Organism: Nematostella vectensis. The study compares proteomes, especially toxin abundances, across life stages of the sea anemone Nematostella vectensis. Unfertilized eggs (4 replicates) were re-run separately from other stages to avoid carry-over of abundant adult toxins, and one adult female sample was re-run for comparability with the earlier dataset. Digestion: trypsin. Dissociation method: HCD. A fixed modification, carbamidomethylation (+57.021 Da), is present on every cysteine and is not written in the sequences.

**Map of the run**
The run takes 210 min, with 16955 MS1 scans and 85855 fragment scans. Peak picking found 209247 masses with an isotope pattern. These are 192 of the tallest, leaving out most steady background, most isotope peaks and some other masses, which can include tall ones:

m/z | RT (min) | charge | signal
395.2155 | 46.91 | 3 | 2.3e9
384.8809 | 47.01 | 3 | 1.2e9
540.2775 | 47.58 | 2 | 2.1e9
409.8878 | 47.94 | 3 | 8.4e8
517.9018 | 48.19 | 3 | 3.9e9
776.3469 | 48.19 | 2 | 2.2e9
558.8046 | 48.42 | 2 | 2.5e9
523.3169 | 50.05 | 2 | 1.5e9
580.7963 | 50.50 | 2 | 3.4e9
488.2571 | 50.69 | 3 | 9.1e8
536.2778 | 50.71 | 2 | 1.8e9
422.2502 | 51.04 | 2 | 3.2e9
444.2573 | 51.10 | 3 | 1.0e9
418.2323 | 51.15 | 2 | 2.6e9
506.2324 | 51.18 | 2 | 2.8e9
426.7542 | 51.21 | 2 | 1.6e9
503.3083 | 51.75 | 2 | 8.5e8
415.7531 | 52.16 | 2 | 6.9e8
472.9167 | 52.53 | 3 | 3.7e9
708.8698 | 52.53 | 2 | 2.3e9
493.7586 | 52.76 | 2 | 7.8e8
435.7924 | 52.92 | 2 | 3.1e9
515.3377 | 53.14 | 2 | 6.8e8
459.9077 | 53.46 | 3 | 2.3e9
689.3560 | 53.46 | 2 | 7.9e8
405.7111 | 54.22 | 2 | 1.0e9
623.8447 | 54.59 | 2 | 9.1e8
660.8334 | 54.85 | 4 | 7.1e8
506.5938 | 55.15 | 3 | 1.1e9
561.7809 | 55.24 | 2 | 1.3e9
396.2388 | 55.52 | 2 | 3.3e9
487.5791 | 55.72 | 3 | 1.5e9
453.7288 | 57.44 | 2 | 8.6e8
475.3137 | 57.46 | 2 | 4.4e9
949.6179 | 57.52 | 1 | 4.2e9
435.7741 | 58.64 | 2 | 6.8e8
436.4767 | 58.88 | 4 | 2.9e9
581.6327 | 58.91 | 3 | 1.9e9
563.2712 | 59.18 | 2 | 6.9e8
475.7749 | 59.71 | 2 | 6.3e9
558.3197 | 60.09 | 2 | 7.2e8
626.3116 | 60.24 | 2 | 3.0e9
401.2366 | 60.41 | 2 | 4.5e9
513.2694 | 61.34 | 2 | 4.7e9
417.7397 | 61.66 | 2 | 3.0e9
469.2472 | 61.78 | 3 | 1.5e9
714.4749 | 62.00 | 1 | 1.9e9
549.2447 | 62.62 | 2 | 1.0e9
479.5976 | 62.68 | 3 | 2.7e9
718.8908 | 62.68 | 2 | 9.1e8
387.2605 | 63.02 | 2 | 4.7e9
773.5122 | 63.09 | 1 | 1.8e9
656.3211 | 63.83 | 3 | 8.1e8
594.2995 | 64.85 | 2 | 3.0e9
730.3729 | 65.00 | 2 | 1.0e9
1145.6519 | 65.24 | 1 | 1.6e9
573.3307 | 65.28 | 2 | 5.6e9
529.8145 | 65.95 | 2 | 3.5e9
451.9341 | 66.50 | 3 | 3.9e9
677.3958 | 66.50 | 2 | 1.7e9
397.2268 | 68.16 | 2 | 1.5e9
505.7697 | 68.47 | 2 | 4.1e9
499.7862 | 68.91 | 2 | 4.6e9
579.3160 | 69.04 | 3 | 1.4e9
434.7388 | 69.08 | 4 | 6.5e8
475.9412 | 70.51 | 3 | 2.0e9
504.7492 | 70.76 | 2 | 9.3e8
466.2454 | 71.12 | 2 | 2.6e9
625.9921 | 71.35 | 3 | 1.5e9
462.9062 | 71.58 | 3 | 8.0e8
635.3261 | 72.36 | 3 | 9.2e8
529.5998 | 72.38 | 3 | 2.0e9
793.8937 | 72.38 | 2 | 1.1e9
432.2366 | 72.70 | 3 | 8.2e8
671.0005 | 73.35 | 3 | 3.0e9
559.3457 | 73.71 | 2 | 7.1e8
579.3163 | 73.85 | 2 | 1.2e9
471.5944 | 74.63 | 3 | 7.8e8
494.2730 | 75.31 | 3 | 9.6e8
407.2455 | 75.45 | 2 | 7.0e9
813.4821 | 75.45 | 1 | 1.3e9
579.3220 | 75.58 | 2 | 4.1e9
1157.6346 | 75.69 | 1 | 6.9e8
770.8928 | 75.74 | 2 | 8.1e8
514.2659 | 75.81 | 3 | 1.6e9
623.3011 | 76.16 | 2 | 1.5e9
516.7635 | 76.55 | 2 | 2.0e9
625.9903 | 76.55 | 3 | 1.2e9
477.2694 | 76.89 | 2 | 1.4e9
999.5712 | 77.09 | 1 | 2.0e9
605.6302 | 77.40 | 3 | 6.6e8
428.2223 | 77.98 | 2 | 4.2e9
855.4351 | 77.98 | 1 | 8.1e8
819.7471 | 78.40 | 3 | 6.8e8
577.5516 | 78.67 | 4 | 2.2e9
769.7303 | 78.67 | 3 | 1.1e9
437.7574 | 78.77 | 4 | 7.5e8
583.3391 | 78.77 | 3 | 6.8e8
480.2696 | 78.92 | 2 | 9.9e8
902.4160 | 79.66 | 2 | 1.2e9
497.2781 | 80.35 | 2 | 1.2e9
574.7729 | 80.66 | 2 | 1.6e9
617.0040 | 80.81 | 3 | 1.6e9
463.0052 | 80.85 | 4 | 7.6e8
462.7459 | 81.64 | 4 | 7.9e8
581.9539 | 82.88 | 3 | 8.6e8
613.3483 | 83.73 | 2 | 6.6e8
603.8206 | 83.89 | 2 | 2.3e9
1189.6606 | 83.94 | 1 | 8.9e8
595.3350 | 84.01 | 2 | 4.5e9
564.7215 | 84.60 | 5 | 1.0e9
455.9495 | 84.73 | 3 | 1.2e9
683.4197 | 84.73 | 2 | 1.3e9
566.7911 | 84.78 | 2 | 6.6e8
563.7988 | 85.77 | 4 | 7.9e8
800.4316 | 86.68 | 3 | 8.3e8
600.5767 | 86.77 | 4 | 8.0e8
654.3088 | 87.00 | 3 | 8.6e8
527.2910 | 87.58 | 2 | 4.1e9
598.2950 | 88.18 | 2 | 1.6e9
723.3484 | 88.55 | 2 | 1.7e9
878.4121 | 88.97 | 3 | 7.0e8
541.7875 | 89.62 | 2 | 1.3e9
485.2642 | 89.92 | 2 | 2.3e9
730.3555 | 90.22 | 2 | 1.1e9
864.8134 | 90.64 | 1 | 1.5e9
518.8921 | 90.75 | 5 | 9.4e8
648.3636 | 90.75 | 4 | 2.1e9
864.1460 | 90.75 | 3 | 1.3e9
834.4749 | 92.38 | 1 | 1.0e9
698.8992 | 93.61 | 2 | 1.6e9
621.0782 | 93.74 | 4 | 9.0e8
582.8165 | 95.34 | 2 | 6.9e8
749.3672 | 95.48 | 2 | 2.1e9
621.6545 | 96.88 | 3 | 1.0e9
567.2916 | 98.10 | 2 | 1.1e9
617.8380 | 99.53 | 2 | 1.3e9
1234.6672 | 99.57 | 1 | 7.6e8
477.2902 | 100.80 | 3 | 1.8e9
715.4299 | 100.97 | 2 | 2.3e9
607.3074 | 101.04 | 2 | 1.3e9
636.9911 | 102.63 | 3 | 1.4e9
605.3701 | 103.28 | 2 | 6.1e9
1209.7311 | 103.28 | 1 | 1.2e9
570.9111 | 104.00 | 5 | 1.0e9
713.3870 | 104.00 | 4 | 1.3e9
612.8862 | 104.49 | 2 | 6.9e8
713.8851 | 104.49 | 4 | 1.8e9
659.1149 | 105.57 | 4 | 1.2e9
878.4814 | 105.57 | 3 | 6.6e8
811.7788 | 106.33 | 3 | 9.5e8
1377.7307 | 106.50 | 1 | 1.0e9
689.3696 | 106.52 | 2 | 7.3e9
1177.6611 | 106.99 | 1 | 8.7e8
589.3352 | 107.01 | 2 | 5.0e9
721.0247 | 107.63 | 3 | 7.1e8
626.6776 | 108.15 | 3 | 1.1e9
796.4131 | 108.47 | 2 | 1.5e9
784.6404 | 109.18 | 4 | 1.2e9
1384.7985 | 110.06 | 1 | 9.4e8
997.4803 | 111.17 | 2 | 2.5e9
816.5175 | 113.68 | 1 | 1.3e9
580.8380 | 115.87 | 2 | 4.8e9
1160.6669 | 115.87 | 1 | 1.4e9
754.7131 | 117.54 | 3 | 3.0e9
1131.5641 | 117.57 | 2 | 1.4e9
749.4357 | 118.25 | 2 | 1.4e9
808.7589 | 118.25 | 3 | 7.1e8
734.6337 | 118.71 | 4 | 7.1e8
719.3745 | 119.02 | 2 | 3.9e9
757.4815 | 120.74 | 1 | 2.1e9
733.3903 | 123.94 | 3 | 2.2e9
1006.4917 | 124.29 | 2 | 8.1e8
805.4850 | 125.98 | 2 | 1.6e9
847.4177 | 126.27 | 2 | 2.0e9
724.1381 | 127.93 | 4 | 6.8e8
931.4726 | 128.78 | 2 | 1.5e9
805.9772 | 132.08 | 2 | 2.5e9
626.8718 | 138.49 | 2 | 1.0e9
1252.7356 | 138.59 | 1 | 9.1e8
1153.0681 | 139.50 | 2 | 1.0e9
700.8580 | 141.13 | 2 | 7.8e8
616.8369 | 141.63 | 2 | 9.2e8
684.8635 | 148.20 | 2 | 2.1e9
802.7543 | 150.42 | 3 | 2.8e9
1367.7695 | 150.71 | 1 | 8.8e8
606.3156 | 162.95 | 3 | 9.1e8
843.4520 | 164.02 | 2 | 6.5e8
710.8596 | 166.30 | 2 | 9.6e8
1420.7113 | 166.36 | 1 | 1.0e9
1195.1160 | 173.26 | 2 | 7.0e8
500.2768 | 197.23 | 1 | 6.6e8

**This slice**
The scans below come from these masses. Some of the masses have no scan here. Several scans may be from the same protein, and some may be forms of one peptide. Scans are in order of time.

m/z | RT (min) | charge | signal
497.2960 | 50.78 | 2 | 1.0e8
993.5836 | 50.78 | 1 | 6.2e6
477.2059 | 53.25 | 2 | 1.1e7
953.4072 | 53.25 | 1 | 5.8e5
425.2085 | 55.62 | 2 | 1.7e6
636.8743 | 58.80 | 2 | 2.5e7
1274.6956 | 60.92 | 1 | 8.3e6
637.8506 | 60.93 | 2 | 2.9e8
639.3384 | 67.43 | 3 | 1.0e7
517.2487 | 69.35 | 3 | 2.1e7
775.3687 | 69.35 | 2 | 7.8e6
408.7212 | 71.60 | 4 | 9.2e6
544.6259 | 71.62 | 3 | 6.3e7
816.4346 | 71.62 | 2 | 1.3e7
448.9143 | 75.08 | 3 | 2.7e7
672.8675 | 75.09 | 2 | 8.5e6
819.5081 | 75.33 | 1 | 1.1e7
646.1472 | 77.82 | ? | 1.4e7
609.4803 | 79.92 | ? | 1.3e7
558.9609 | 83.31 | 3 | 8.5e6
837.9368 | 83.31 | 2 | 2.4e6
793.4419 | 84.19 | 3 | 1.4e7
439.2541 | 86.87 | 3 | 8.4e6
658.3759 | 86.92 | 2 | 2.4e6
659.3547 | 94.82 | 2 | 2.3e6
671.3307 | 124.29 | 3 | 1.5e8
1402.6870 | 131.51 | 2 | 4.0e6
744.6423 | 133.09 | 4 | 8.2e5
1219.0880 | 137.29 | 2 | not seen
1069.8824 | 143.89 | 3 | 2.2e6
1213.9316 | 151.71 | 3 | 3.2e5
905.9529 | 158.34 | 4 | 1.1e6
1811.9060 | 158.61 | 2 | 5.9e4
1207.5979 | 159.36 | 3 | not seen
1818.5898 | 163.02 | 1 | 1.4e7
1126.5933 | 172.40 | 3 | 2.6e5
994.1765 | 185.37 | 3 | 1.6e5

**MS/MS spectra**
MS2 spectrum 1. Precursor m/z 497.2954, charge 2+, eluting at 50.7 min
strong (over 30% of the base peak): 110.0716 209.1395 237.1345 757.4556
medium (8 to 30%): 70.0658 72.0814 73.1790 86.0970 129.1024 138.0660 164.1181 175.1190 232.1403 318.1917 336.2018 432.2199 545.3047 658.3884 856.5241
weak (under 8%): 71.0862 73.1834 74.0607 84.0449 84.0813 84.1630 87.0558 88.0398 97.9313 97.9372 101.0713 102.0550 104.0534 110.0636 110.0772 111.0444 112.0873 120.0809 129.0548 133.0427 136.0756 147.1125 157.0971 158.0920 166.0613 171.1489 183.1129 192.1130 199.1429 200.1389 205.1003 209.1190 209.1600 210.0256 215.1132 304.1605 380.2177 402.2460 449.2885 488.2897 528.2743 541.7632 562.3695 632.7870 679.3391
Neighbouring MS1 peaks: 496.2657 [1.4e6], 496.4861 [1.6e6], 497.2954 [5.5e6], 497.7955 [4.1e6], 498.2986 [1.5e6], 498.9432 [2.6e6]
Candidates, best first:
  HVVLLAEGR (0.99)
Ion assignments: y1 175.1190 | y2 232.1403 | y4 432.2199 | y5 545.3047 | y6 658.3884 | y7 757.4556 | y8 856.5241 | b2 237.1345 | b3 336.2018 | b4 449.2885 | b5 562.3695 | y1-17 158.0920 | y2-17 215.1132 | y5-17 528.2743 | b3-18 318.1917 | a2 209.1395 | parent-18^2+ 488.2897 | internal VV-28 171.1489 | internal VV 199.1429 | V immonium 72.0814 | E-18 immonium 84.0449 | L/I immonium 86.0970 | E immonium 102.0550 | H immonium 110.0716 | R-17 immonium 112.0873

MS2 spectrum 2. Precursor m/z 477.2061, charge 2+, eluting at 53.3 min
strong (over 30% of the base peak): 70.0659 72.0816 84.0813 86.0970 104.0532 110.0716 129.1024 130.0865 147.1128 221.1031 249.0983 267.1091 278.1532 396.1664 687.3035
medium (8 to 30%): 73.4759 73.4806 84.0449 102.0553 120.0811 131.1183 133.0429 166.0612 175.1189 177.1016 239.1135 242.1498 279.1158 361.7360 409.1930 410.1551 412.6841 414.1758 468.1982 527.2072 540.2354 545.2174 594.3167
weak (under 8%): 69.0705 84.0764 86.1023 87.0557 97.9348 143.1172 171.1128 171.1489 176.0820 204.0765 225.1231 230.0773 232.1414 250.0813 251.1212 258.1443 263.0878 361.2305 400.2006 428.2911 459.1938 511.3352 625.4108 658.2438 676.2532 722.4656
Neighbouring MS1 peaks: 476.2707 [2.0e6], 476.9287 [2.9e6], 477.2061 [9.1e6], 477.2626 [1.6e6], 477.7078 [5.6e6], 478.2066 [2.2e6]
Candidates, best first:
  EHFMMMK (0.99)
Ion assignments: y1 147.1128 | y2 278.1532 | y3 409.1930 | y4 540.2354 | y5 687.3035 | y6^2+ 412.6841 | b2 267.1091 | b3 414.1758 | b4 545.2174 | b5 676.2532 | y1-18 129.1024 | y1-17 130.0865 | b2-18 249.0983 | b3-18 396.1664 | b4-18 527.2072 | b5-18 658.2438 | a1 102.0553 | a2 239.1135 | parent-18^2+ 468.1982 | internal FM-28 251.1212 | internal MM 263.0878 | internal FM 279.1158 | internal FMM 410.1551 | E-18 immonium 84.0449 | K-17 immonium 84.0813 | M immonium 104.0532 | H immonium 110.0716 | F immonium 120.0811

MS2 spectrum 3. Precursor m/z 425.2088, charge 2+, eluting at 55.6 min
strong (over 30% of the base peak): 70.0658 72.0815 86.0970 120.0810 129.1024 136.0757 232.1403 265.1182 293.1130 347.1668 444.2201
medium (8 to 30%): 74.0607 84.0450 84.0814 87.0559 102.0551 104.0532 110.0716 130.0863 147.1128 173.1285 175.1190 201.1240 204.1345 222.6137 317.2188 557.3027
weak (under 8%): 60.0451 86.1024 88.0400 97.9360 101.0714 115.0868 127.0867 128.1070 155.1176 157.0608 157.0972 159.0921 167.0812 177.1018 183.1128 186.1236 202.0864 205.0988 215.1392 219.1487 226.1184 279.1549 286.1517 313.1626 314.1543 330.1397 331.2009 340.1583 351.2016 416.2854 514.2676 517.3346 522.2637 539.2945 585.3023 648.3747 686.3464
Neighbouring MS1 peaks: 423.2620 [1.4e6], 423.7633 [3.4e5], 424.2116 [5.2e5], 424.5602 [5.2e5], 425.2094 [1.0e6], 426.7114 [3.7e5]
Candidates, best first:
  YELPN[+0.9840]GR (0.99)
Ion assignments: y1 175.1190 | y2 232.1403 | y3 347.1668 | y4 444.2201 | y4^2+ 222.6137 | y5 557.3027 | y5^2+ 279.1549 | y6 686.3464 | b2 293.1130 | y3-17 330.1397 | a2 265.1182 | P immonium 70.0658 | E-18 immonium 84.0450 | L/I immonium 86.0970 | E immonium 102.0551 | Y immonium 136.0757

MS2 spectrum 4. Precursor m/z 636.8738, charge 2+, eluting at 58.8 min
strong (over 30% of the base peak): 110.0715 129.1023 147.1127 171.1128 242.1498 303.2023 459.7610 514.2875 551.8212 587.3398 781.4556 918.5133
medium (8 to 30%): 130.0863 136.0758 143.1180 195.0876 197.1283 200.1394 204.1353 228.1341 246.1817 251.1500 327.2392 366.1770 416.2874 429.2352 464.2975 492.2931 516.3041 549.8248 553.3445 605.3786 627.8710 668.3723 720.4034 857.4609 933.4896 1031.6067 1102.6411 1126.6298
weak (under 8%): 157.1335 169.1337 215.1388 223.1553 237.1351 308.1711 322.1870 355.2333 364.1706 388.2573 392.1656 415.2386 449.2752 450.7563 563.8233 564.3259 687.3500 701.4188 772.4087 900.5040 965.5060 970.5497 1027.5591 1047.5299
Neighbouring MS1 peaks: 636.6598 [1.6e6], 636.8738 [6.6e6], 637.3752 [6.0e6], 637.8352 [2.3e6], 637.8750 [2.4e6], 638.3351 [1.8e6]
Candidates, best first:
  VAALHLDHLGVK (0.99)
Ion assignments: y1 147.1127 | y2 246.1817 | y3 303.2023 | y4 416.2874 | y5 553.3445 | y6 668.3723 | y7 781.4556 | y8 918.5133 | y8^2+ 459.7610 | y9 1031.6067 | y9^2+ 516.3041 | y10 1102.6411 | y10^2+ 551.8212 | y11^2+ 587.3398 | b2 171.1128 | b3 242.1498 | b4 355.2333 | b5 492.2931 | b6 605.3786 | b7 720.4034 | b8 857.4609 | b8^2+ 429.2352 | b9 970.5497 | b10 1027.5591 | b10^2+ 514.2875 | b11 1126.6298 | b11^2+ 563.8233 | y1-18 129.1023 | y1-17 130.0863 | y8-18 900.5040 | y8-18^2+ 450.7563 | a2 143.1180 | a4 327.2392 | a5 464.2975 | parent-18^2+ 627.8710 | internal LH-28 223.1553 | internal LH 251.1500 | internal HLG 308.1711 | internal ALH 322.1870 | internal HLD 366.1770 | H immonium 110.0715 | b11^2+ M+1 564.3259

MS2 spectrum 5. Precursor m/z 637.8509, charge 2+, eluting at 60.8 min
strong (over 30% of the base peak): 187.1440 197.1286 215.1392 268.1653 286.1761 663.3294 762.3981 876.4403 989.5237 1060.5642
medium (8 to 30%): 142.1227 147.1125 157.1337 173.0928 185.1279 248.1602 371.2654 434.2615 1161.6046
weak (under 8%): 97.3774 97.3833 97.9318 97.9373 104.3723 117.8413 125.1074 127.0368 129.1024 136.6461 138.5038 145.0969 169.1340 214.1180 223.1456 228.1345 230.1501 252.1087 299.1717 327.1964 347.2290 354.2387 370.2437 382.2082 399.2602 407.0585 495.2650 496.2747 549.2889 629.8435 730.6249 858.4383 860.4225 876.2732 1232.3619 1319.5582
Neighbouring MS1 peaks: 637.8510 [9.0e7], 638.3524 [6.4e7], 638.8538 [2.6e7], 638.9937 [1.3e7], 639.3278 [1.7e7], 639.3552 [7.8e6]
Candidates, best first:
  ITAINVNDSVTK (0.99)
Ion assignments: y1 147.1125 | y2 248.1602 | y3 347.2290 | y4 434.2615 | y5 549.2889 | y6 663.3294 | y7 762.3981 | y8 876.4403 | y9 989.5237 | y9^2+ 495.2650 | y10 1060.5642 | y11 1161.6046 | b2 215.1392 | b3 286.1761 | b4 399.2602 | y1-18 129.1024 | y2-18 230.1501 | y8-18 858.4383 | b2-18 197.1286 | b3-18 268.1653 | b5-17 496.2747 | a2 187.1440 | a4 371.2654 | internal TA-28 145.0969 | internal AI-28 157.1337 | internal TA 173.0928 | internal AI 185.1279 | internal NV 214.1180 | internal IN 228.1345 | internal AIN 299.1717

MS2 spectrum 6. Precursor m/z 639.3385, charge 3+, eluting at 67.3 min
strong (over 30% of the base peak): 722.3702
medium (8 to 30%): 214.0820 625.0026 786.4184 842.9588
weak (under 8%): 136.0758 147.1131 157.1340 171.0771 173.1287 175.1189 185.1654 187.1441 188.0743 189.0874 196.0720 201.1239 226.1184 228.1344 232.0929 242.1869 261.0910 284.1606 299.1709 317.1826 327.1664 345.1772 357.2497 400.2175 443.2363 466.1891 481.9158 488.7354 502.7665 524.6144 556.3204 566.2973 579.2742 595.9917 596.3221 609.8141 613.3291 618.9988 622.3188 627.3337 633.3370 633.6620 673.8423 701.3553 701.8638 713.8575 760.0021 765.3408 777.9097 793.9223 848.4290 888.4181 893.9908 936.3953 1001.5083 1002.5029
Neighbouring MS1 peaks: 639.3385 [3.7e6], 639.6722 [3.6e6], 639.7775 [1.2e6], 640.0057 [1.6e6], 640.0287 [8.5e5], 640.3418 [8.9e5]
Candidates, best first:
  [+43.0058]-STIKPQVDRYELPNGR (0.85)
Ion assignments: y1 175.1189 | y4 443.2363 | y5 556.3204 | y7 848.4290 | y8^2+ 502.7665 | y10^2+ 609.8141 | y11^2+ 673.8423 | y12^2+ 722.3702 | y13^2+ 786.4184 | y13^3+ 524.6144 | y14^2+ 842.9588 | y15^3+ 595.9917 | b2 232.0929 | b3 345.1772 | y12-17^2+ 713.8575 | y13-17^2+ 777.9097 | b2-18 214.0820 | b3-18 327.1664 | b4-18^2+ 228.1344 | a3 317.1826 | parent-18^3+ 633.3370 | parent-17^3+ 633.6620 | internal PQ 226.1184 | internal IK 242.1869 | Y immonium 136.0758 | y15^3+ M+1 596.3221

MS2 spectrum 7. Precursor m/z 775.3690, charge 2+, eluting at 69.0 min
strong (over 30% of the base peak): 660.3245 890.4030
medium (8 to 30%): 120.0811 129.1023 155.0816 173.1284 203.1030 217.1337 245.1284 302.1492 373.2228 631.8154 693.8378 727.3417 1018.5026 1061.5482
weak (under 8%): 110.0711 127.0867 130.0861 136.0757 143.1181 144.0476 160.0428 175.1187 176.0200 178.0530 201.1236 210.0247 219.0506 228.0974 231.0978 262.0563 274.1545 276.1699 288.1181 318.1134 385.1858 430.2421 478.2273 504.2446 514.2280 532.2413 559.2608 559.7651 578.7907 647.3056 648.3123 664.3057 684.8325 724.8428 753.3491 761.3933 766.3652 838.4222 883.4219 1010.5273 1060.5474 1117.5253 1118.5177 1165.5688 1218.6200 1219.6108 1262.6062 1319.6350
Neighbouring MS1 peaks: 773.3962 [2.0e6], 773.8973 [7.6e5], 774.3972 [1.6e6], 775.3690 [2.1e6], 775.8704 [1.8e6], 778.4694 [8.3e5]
Candidates, best first:
  TEGPFKPEYYRY (0.99)
Ion assignments: y4 664.3057 | y6 890.4030 | y7 1018.5026 | y8 1165.5688 | y9 1262.6062 | y9^2+ 631.8154 | y10 1319.6350 | y11^2+ 724.8428 | b2 231.0978 | b3 288.1181 | b5 532.2413 | b6 660.3245 | b11^2+ 684.8325 | b5-18 514.2280 | a2 203.1030 | a5 504.2446 | parent-18^2+ 766.3652 | internal GP-28 127.0867 | internal GP 155.0816 | internal PF-28 217.1337 | internal PF 245.1284 | internal FK 276.1699 | internal GPF 302.1492 | internal PFK 373.2228 | internal GPFK 430.2421 | F immonium 120.0811 | Y immonium 136.0757

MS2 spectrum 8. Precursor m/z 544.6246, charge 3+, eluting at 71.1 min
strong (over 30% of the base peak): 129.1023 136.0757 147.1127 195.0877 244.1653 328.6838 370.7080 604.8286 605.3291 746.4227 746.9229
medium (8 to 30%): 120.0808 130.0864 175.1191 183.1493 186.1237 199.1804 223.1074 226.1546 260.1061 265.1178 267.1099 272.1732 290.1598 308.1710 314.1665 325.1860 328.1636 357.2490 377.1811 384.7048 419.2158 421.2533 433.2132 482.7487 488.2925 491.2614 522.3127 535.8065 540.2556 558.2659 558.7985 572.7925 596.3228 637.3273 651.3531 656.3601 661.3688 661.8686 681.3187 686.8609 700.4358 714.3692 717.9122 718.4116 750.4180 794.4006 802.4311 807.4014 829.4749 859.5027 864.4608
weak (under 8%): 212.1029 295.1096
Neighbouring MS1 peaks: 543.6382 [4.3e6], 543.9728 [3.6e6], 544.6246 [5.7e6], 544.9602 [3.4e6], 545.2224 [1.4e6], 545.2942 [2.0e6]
Candidates, best first:
  HEKYPLNVYMLPK (0.99)
Ion assignments: y1 147.1127 | y2 244.1653 | y3 357.2490 | y4 488.2925 | y5 651.3531 | y6 750.4180 | y7 864.4608 | b2 267.1099 | b4 558.2659 | b5^2+ 328.1636 | b6^2+ 384.7048 | b8^2+ 491.2614 | b9^2+ 572.7925 | y1-18 129.1023 | y1-17 130.0864 | y2-18 226.1546 | b4-18 540.2556 | b7-17^2+ 433.2132 | b8-17^2+ 482.7487 | internal PLN 325.1860 | internal NVY 377.1811 | Y immonium 136.0757

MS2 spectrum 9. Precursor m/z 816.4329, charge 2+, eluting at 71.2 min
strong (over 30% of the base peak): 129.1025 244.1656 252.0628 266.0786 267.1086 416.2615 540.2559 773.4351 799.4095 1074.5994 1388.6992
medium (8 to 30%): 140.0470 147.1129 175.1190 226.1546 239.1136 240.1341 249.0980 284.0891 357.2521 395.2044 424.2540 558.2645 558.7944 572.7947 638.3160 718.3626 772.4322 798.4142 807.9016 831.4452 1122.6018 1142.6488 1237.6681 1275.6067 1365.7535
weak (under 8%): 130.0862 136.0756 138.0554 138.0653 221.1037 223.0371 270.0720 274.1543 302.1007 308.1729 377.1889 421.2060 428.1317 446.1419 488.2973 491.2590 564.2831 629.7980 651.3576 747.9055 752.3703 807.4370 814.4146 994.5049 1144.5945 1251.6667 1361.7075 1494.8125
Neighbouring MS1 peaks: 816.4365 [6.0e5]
The same neutral mass as scan 8, at another charge and at about the same time. Shared peaks include that scan's b4, b8^2+, b9^2+, y1, y2, y3, y4 and y5.
Candidates, best first:
  HEKYPLNVYMLPK (0.99)
Ion assignments: y1 147.1129 | y2 244.1656 | y3 357.2521 | y4 488.2973 | y5 651.3576 | y9 1074.5994 | y10 1237.6681 | y11 1365.7535 | y12 1494.8125 | y12^2+ 747.9055 | b2 267.1086 | b3 395.2044 | b4 558.2645 | b8^2+ 491.2590 | b9 1144.5945 | b9^2+ 572.7947 | b10 1275.6067 | b10^2+ 638.3160 | b11 1388.6992 | y1-18 129.1025 | y1-17 130.0862 | y2-18 226.1546 | b2-18 249.0980 | b3-18 377.1889 | b4-18 540.2559 | b9-17^2+ 564.2831 | b10-17^2+ 629.7980 | a2 239.1136 | parent-18^2+ 807.4370 | internal EKY 421.2060 | internal PLNV 424.2540 | internal PLNVYM 718.3626 | Y immonium 136.0756

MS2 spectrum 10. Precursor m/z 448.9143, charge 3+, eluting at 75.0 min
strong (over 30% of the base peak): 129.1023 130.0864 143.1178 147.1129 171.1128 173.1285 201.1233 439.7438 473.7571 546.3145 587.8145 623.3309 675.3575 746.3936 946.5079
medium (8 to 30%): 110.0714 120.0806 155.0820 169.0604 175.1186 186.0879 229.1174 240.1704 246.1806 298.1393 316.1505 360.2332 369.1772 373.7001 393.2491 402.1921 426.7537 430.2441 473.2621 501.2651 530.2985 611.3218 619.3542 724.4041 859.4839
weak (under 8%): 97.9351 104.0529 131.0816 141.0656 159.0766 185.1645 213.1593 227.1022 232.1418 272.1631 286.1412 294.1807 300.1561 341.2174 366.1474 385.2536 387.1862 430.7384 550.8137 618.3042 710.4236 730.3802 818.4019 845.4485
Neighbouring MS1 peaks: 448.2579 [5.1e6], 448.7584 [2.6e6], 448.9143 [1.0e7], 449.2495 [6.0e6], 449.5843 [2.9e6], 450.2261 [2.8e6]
Candidates, best first:
  VADISLAEWGRK (0.99)
Ion assignments: y1 147.1129 | y3 360.2332 | y4 546.3145 | y5 675.3575 | y6 746.3936 | y6^2+ 373.7001 | y7 859.4839 | y7^2+ 430.2441 | y8 946.5079 | y8^2+ 473.7571 | y9^2+ 530.2985 | y10^2+ 587.8145 | y11^2+ 623.3309 | b2 171.1128 | b3 286.1412 | y1-18 129.1023 | y1-17 130.0864 | a2 143.1178 | internal IS-28 173.1285 | internal IS 201.1233 | internal DI 229.1174 | internal DIS-18 298.1393 | internal ADI 300.1561 | internal DIS 316.1505 | internal ADIS 387.1862

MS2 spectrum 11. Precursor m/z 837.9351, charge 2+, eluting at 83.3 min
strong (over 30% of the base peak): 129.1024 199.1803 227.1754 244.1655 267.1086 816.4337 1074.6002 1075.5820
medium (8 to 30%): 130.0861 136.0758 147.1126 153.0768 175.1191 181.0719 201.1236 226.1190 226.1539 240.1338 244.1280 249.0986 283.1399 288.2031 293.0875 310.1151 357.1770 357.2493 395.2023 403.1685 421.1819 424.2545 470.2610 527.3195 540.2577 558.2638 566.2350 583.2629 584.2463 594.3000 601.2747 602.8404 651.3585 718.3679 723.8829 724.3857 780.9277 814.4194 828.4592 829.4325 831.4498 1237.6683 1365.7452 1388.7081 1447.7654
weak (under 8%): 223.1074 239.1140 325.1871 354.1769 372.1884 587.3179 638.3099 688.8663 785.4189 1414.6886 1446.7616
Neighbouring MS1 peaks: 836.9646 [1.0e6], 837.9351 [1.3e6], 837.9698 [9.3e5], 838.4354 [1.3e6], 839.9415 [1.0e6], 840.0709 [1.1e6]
Relative to scan 8, this peptide measures about 43.00 Da heavier. Recurring here: scan 8's y1, y2, y3 and y5. Moved by the same mass, divided by the ion's charge: scan 8's b2 to 310.1151, b4 to 601.2747, b9^2+ to 594.3000.
Candidates, best first:
  [+43.0058]-HEKYPLNVYMLPK (0.85)
Ion assignments: y1 147.1126 | y2 244.1655 | y3 357.2493 | y5 651.3585 | y9 1074.6002 | y10 1237.6683 | y11 1365.7452 | b1 181.0719 | b2 310.1151 | b4 601.2747 | b9^2+ 594.3000 | y1-18 129.1024 | y1-17 130.0861 | y2-18 226.1539 | b3-17 421.1819 | b4-18 583.2629 | b4-17 584.2463 | b11-17 1414.6886 | a1 153.0768 | parent-17^2+ 829.4325 | internal PLN 325.1871 | internal PLNV 424.2545 | internal PLNVY 587.3179 | Y immonium 136.0758

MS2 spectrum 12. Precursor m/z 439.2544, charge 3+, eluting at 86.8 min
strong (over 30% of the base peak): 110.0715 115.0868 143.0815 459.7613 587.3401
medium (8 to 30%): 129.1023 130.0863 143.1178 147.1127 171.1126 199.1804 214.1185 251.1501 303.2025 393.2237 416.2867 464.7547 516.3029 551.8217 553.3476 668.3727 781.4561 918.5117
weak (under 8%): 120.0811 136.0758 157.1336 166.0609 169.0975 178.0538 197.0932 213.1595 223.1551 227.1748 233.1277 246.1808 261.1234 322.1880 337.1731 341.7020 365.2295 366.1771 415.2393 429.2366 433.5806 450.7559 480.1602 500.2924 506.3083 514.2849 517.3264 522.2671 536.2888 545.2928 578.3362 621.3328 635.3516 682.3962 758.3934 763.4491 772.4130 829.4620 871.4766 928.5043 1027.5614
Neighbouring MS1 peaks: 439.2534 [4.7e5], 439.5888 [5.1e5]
Compared with scan 4, this peptide measures about 43.01 Da heavier. Recurring here: that scan's y5, y6, y7, y8, y8^2+, y9^2+, y10^2+ and y11^2+. Moved by the same mass: that scan's b2 to 214.1185.
Candidates, best first:
  [+43.0058]-VAALHLDHLGVK (0.85)
Ion assignments: y1 147.1127 | y2 246.1808 | y3 303.2025 | y4 416.2867 | y5 553.3476 | y6 668.3727 | y7 781.4561 | y8 918.5117 | y8^2+ 459.7613 | y9^2+ 516.3029 | y10^2+ 551.8217 | y11^2+ 587.3401 | b1 143.0815 | b2 214.1185 | y1-18 129.1023 | y1-17 130.0863 | y7-18 763.4491 | y8-18^2+ 450.7559 | y11-18^2+ 578.3362 | a1 115.0868 | parent-17^3+ 433.5806 | internal LG-28 143.1178 | internal LG 171.1126 | internal LH-28 223.1551 | internal LH 251.1501 | internal ALH 322.1880 | internal HLD 366.1771 | internal AALH 393.2237 | H immonium 110.0715

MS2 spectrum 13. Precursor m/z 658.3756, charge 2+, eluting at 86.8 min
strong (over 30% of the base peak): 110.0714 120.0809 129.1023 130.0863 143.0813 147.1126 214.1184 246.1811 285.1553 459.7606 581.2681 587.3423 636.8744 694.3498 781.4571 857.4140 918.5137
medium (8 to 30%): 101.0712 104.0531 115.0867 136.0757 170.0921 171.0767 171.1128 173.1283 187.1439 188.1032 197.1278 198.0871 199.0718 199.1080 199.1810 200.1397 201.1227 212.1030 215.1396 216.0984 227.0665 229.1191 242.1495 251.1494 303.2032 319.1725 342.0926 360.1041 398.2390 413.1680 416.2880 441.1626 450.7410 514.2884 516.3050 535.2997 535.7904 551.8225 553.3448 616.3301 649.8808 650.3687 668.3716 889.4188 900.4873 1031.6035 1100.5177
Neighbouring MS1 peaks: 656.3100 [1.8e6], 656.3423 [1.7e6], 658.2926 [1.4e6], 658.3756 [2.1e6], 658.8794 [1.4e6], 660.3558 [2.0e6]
The same neutral mass as scan 12, at another charge and at about the same time. Shared peaks include scan 12's y5, y6, y7, y8, y8^2+, y9^2+, y10^2+ and y11^2+.
Candidates, best first:
  [+43.0058]-VAALHLDHLGVK (0.90)
Ion assignments: y1 147.1126 | y2 246.1811 | y3 303.2032 | y4 416.2880 | y5 553.3448 | y6 668.3716 | y7 781.4571 | y8 918.5137 | y8^2+ 459.7606 | y9 1031.6035 | y9^2+ 516.3050 | y10^2+ 551.8225 | y11^2+ 587.3423 | b1 143.0813 | b2 214.1184 | b3 285.1553 | b4 398.2390 | b5 535.2997 | b8^2+ 450.7410 | b10^2+ 535.7904 | y1-18 129.1023 | y1-17 130.0863 | a1 115.0867 | internal LG 171.1128 | internal LD-28 201.1227 | internal LD 229.1191 | internal LH 251.1494 | H immonium 110.0714

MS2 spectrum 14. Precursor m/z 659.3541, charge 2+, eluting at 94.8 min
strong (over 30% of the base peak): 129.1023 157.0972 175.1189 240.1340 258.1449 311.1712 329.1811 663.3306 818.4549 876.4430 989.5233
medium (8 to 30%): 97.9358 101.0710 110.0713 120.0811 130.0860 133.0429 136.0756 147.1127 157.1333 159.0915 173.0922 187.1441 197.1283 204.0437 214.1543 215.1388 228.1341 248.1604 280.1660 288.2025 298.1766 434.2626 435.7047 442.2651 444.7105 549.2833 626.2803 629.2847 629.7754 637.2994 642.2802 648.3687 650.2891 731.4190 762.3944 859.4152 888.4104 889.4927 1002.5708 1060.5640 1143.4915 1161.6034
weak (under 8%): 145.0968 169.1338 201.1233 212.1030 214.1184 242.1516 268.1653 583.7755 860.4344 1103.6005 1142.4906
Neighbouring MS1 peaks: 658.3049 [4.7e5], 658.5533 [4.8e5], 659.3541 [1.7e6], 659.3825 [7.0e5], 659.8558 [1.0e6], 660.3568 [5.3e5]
Against scan 5, the neutral mass is about 43.01 Da heavier. Recurring here: scan 5's y4, y5, y6, y7, y8, y9, y10 and y11. Shifted by that mass: scan 5's b2 to 258.1449, b3 to 329.1811, b4 to 442.2651.
Candidates, best first:
  [+43.0058]-ITAINVNDSVTK (0.90)
Ion assignments: y1 147.1127 | y2 248.1604 | y4 434.2626 | y5 549.2833 | y6 663.3306 | y7 762.3944 | y8 876.4430 | y9 989.5233 | y10 1060.5640 | y11 1161.6034 | b1 157.0972 | b2 258.1449 | b3 329.1811 | b4 442.2651 | y1-17 130.0860 | y8-17 859.4152 | b2-18 240.1340 | b3-18 311.1712 | a1 129.1023 | internal TA-28 145.0968 | internal TA 173.0922 | internal VT 201.1233 | internal NV 214.1184 | internal IN 228.1341

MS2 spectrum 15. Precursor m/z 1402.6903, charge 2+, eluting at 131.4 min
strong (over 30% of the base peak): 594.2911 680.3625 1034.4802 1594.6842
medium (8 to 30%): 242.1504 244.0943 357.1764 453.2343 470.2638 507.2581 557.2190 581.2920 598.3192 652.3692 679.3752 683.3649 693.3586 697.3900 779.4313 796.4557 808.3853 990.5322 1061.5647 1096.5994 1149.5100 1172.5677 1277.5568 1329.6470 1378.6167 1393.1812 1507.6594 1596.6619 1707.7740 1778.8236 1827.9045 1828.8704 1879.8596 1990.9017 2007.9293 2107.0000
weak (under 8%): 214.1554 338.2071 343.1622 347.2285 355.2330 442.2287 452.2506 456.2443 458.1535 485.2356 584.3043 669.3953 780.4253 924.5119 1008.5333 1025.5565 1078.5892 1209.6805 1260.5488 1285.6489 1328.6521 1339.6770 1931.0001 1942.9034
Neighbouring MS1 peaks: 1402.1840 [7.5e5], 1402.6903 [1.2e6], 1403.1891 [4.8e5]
Candidates, best first: no peptide assigned

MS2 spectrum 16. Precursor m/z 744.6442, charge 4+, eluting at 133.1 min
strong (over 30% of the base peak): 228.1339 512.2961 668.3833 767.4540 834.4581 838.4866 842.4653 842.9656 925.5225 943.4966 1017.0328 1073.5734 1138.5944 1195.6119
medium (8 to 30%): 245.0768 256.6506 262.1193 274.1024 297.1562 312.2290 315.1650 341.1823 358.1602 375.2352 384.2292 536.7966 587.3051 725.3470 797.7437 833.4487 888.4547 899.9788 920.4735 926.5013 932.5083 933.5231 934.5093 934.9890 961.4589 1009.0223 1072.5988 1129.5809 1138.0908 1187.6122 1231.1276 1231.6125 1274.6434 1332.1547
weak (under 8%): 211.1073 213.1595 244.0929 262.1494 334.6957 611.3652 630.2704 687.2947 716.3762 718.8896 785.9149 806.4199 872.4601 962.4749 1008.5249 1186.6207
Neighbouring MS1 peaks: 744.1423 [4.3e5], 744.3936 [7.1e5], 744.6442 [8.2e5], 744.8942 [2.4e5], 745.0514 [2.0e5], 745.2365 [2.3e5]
Candidates, best first:
  VVLNSADELFSDIRDLNFSAVGVHLSR via the M+2 peak (0.95)
Ion assignments: y2 262.1494 | y3 375.2352 | y4 512.2961 | y4^2+ 256.6506 | y5 611.3652 | y6 668.3833 | y6^2+ 334.6957 | y7 767.4540 | y7^2+ 384.2292 | y8 838.4866 | y9 925.5225 | y10 1072.5988 | y10^2+ 536.7966 | y11 1186.6207 | y14^2+ 785.9149 | y15^2+ 842.4653 | y16^2+ 899.9788 | y17^2+ 943.4966 | y18^2+ 1017.0328 | y19^2+ 1073.5734 | y20^2+ 1138.0908 | y21^2+ 1195.6119 | y22^2+ 1231.1276 | y23^2+ 1274.6434 | b3 312.2290 | b23^2+ 1231.6125 | y15-18^2+ 833.4487 | y17-18^2+ 934.5093 | y17-17^2+ 934.9890 | y18-17^2+ 1008.5249 | y20-17^2+ 1129.5809 | internal VL 213.1595 | internal LN 228.1339 | internal DE 245.0768 | internal NF 262.1193 | internal SAD 274.1024 | internal LNS-18 297.1562 | internal LNS 315.1650 | internal DEL 358.1602 | y15^2+ M+1 842.9656 | y18-17^2+ M+1 1009.0223 | y20^2+ M+1 1138.5944

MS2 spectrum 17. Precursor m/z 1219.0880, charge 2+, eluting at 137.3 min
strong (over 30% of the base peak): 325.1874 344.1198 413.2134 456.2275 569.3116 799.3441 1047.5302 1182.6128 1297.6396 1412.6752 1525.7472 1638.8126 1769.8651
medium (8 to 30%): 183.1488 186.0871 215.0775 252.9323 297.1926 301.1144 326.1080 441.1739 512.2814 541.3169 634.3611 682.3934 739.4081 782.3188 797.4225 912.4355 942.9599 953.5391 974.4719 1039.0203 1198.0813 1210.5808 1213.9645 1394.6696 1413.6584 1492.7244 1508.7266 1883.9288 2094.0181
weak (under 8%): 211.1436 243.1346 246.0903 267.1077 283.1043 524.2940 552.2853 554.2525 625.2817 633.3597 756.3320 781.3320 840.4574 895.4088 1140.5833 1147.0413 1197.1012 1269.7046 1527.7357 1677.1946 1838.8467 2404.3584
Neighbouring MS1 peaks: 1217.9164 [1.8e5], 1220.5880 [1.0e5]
Candidates, best first: unidentified

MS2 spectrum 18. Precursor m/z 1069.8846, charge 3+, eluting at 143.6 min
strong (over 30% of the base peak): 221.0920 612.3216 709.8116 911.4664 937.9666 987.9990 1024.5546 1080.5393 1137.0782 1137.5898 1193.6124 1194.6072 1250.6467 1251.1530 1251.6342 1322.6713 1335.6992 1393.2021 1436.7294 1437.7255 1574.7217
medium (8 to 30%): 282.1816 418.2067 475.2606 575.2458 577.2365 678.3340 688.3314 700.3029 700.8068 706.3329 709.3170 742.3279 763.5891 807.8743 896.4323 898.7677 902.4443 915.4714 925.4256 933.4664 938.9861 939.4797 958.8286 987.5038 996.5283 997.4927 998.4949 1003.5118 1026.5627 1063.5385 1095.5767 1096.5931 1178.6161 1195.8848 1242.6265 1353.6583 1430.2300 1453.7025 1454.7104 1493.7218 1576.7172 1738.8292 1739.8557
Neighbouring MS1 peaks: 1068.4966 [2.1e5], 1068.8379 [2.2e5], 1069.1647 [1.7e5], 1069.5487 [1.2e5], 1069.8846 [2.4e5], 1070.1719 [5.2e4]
Candidates, best first: unidentified

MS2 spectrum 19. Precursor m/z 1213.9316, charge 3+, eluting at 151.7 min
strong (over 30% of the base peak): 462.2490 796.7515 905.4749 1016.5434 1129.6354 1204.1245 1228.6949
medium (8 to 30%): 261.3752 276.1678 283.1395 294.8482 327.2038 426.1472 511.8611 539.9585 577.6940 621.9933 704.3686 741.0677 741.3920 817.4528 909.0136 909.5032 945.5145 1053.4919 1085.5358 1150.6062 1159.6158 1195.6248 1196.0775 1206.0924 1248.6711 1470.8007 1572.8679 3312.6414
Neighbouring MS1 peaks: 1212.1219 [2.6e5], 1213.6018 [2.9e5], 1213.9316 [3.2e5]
Candidates, best first:
  LVNLGCAMGHPSFVM[+15.9949]SNSFTNQVLAQIELWTR via the M+3 peak (0.80)
  LVNLGCAMGHPSFVM[+15.9949]SN[+0.9840]SFTNQVLAQIELWTR via the M+2 peak (0.05)
Either deamidation, or the instrument picked a heavier isotope.
Ion assignments, assuming the first: y2 276.1678 | y3 462.2490 | y5 704.3686 | y6 817.4528 | y7 945.5145 | y8 1016.5434 | y9 1129.6354 | y10 1228.6949 | y12 1470.8007 | b3 327.2038 | b10 1053.4919

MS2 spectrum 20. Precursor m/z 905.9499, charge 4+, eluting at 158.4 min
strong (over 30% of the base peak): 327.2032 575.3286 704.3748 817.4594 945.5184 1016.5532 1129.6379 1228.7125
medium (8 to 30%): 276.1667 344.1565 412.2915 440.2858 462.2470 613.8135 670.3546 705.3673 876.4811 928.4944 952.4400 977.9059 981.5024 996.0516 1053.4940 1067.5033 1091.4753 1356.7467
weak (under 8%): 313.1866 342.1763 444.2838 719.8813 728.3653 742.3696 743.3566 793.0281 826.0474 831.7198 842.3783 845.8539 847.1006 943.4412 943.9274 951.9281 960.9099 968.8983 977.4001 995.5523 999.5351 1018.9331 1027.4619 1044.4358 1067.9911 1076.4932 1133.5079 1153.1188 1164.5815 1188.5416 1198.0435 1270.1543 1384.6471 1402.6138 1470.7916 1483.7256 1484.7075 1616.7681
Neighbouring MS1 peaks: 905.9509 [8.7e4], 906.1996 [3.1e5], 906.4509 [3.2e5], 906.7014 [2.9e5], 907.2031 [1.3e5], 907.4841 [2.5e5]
Candidates, best first:
  LVNLGCAMGHPSFVMSNSFTNQVLAQIELWTR (0.99)
Ion assignments: y2 276.1667 | y3 462.2470 | y4 575.3286 | y5 704.3748 | y6 817.4594 | y7 945.5184 | y8 1016.5532 | y9 1129.6379 | y10 1228.7125 | y11 1356.7467 | y12 1470.7916 | b3 327.2032 | b4 440.2858 | b7 728.3653 | b10 1053.4940 | b13 1384.6471 | b14 1483.7256 | b14^2+ 742.3696 | b18^2+ 951.9281 | y7-17 928.4944 | y8-17 999.5351 | b8-17 842.3783 | b11-17 1133.5079 | b18-17^2+ 943.4412 | b22-17^2+ 1188.5416 | a4 412.2915 | internal LAQ 313.1866 | internal NQV 342.1763 | internal TNQ 344.1565

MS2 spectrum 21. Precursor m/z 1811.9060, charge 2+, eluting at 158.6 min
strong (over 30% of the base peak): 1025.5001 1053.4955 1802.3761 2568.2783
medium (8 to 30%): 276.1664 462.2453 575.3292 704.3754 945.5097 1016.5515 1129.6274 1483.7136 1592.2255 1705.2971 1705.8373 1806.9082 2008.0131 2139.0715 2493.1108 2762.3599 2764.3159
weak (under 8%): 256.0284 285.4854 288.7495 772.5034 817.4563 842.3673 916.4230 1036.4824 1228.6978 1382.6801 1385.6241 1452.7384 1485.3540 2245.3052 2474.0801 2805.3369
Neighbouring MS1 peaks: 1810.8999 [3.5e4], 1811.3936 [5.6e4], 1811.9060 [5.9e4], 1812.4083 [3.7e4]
Candidates, best first:
  LVNLGCAMGHPSFVMSNSFTNQVLAQIELWTR via the M+2 peak (0.85)
Ion assignments: y2 276.1664 | y3 462.2453 | y4 575.3292 | y5 704.3754 | y6 817.4563 | y7 945.5097 | y8 1016.5515 | y9 1129.6274 | y10 1228.6978 | y22 2568.2783 | y24 2762.3599 | b10 1053.4955 | b14 1483.7136 | a10 1025.5001 | parent-17^2+ 1802.3761

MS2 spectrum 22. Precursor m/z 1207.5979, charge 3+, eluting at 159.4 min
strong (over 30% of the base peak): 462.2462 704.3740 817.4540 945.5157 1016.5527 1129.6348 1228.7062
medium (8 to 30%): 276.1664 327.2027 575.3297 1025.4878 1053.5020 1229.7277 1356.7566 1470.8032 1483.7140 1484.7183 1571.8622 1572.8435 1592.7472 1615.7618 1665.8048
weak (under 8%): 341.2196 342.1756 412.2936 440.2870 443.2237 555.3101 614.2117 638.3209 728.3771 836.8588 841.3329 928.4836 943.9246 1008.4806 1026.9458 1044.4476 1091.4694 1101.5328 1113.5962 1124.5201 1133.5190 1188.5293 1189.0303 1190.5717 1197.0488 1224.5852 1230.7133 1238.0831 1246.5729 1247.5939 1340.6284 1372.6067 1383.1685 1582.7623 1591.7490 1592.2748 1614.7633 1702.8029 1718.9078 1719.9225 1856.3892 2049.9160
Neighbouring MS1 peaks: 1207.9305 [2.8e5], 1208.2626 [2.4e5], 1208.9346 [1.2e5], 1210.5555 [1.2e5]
The same neutral mass as scan 20, at another charge. Recurring here: scan 20's y5, y6, y7, y8, y9, y10, y11 and y12.
Candidates, best first:
  LVNLGCAMGHPSFVMSNSFTNQVLAQIELWTR (0.99)
Ion assignments: y2 276.1664 | y3 462.2462 | y4 575.3297 | y5 704.3740 | y6 817.4540 | y7 945.5157 | y8 1016.5527 | y9 1129.6348 | y10 1228.7062 | y11 1356.7566 | y12 1470.8032 | y13 1571.8622 | y14 1718.9078 | b3 327.2027 | b4 440.2870 | b7 728.3771 | b10 1053.5020 | b14 1483.7140 | b15 1614.7633 | b19 2049.9160 | b22^2+ 1197.0488 | b23^2+ 1246.5729 | y7-17 928.4836 | y28-17^2+ 1582.7623 | b11-17 1133.5190 | b21-17^2+ 1124.5201 | b22-17^2+ 1188.5293 | b23-17^2+ 1238.0831 | a4 412.2936 | internal QVL 341.2196 | internal NQV 342.1756 | internal TNQV 443.2237 | b22-17^2+ M+1 1189.0303 | b14 M+1 1484.7183 | b15 M+1 1615.7618 | y14 M+1 1719.9225

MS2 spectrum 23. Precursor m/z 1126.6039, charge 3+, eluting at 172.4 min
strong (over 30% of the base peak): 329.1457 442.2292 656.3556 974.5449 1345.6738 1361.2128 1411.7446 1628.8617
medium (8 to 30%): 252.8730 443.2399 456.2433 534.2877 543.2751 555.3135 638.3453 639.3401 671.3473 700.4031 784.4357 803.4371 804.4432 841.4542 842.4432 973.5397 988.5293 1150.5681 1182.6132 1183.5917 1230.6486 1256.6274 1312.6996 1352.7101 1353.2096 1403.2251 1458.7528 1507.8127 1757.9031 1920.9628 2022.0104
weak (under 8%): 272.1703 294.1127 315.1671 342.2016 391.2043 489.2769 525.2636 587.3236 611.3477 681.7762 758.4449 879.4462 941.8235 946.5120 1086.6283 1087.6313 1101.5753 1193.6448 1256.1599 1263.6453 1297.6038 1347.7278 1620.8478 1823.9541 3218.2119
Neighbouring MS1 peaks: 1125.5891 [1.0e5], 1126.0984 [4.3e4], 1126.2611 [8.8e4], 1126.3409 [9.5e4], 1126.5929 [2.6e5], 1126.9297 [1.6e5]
Candidates, best first:
  NVDLLTPLFTQLTYEGLIDELFGIHNTTAK via the M+1 peak (0.90)
Ion assignments: y5 534.2877 | y6 671.3473 | y7 784.4357 | y8 841.4542 | y9 988.5293 | y11 1230.6486 | y12 1345.6738 | y13 1458.7528 | y15 1628.8617 | y16 1757.9031 | y16^2+ 879.4462 | y17 1920.9628 | y18 2022.0104 | y21^2+ 1182.6132 | y22^2+ 1256.1599 | y23^2+ 1312.6996 | y24^2+ 1361.2128 | y25^2+ 1411.7446 | b3 329.1457 | b4 442.2292 | b5 555.3135 | b6 656.3556 | y24-17^2+ 1352.7101 | y25-17^2+ 1403.2251 | b6-18 638.3453 | b6-17 639.3401 | internal DLL 342.2016 | internal PLFTQL 700.4031 | y24-17^2+ M+1 1353.2096

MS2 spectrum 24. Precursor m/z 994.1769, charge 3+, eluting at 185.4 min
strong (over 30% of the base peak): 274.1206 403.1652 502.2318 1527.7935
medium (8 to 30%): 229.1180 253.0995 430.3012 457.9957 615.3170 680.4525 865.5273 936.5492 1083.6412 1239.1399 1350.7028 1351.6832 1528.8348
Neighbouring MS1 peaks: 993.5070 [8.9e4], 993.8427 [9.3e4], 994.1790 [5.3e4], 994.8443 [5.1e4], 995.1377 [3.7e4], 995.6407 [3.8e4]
Candidates, best first: unknown

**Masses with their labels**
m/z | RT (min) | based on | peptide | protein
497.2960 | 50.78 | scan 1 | HVVLLAEGR | Adenosylhomocysteinase (A7RME1)
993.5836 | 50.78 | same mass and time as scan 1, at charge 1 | HVVLLAEGR | Adenosylhomocysteinase (A7RME1)
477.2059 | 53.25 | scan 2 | EHFMMMK | Adenosylhomocysteinase (A7RME1)
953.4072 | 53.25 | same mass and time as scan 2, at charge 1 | EHFMMMK | Adenosylhomocysteinase (A7RME1)
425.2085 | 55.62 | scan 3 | YELPN[+0.9840]GR | Adenosylhomocysteinase (A7RME1)
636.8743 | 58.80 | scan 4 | VAALHLDHLGVK | Adenosylhomocysteinase (A7RME1)
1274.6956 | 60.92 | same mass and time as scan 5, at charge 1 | ITAINVNDSVTK | Adenosylhomocysteinase (A7RME1)
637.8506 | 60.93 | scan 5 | ITAINVNDSVTK | Adenosylhomocysteinase (A7RME1)
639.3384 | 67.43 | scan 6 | [+43.0058]-STIKPQVDRYELPNGR | Adenosylhomocysteinase (A7RME1)
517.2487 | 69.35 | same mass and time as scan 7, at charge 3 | TEGPFKPEYYRY | Adenosylhomocysteinase (A7RME1)
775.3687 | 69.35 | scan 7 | TEGPFKPEYYRY | Adenosylhomocysteinase (A7RME1)
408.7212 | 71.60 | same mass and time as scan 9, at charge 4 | HEKYPLNVYMLPK | Adenosylhomocysteinase (A7RME1)
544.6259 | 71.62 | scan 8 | HEKYPLNVYMLPK | Adenosylhomocysteinase (A7RME1)
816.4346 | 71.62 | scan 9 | HEKYPLNVYMLPK | Adenosylhomocysteinase (A7RME1)
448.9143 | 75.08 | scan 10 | VADISLAEWGRK | Adenosylhomocysteinase (A7RME1)
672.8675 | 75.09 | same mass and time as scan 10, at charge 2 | VADISLAEWGRK | Adenosylhomocysteinase (A7RME1)
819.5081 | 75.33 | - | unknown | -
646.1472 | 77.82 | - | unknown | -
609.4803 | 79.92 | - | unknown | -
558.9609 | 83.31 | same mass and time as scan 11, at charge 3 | [+43.0058]-HEKYPLNVYMLPK | Adenosylhomocysteinase (A7RME1)
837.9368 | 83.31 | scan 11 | [+43.0058]-HEKYPLNVYMLPK | Adenosylhomocysteinase (A7RME1)
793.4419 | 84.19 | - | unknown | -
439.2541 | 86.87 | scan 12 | [+43.0058]-VAALHLDHLGVK | Adenosylhomocysteinase (A7RME1)
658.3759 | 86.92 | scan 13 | [+43.0058]-VAALHLDHLGVK | Adenosylhomocysteinase (A7RME1)
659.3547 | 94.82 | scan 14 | [+43.0058]-ITAINVNDSVTK | Adenosylhomocysteinase (A7RME1)
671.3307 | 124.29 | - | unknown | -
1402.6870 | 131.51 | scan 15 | unknown | -
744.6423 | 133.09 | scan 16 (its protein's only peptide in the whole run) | VVLNSADELFSDIRDLNFSAVGVHLSR via the M+2 peak | Vacuolar protein sorting-associated protein 33A (A7RWL2) (rests on one peptide)
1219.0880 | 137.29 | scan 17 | unknown | -
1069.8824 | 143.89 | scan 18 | unknown | -
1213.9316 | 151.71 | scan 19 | LVNLGCAMGHPSFVM[+15.9949]SNSFTNQVLAQIELWTR via the M+3 peak (uncertain) | Adenosylhomocysteinase (A7RME1)
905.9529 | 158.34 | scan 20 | LVNLGCAMGHPSFVMSNSFTNQVLAQIELWTR | Adenosylhomocysteinase (A7RME1)
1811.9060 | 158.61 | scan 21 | LVNLGCAMGHPSFVMSNSFTNQVLAQIELWTR via the M+2 peak | Adenosylhomocysteinase (A7RME1)
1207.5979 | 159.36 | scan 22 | LVNLGCAMGHPSFVMSNSFTNQVLAQIELWTR | Adenosylhomocysteinase (A7RME1)
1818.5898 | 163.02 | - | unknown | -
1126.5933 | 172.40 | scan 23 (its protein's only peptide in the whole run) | NVDLLTPLFTQLTYEGLIDELFGIHNTTAK via the M+1 peak | Vacuolar protein sorting-associated protein 33A (A7RWL2) (rests on one peptide)
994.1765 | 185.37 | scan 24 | unknown | -

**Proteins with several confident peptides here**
- Scans 1, 2, 3, 4, 5, 6, 7, 8, 9, 10, 11, 12, 13, 14, 19, 20, 21 and 22: 10 peptides of Adenosylhomocysteinase (NEMVEDRAFT_v1g234207, A7RME1). These scans cover residues 11-22, 178-189, 288-294, 321-390, 396-407 and 423-434 of its 434 residues.
- Scans 16 and 23: 2 peptides of Vacuolar protein sorting-associated protein 33A (NEMVEDRAFT_v1g95934, A7RWL2). These scans cover residues 214-243 and 270-296 of its 589 residues.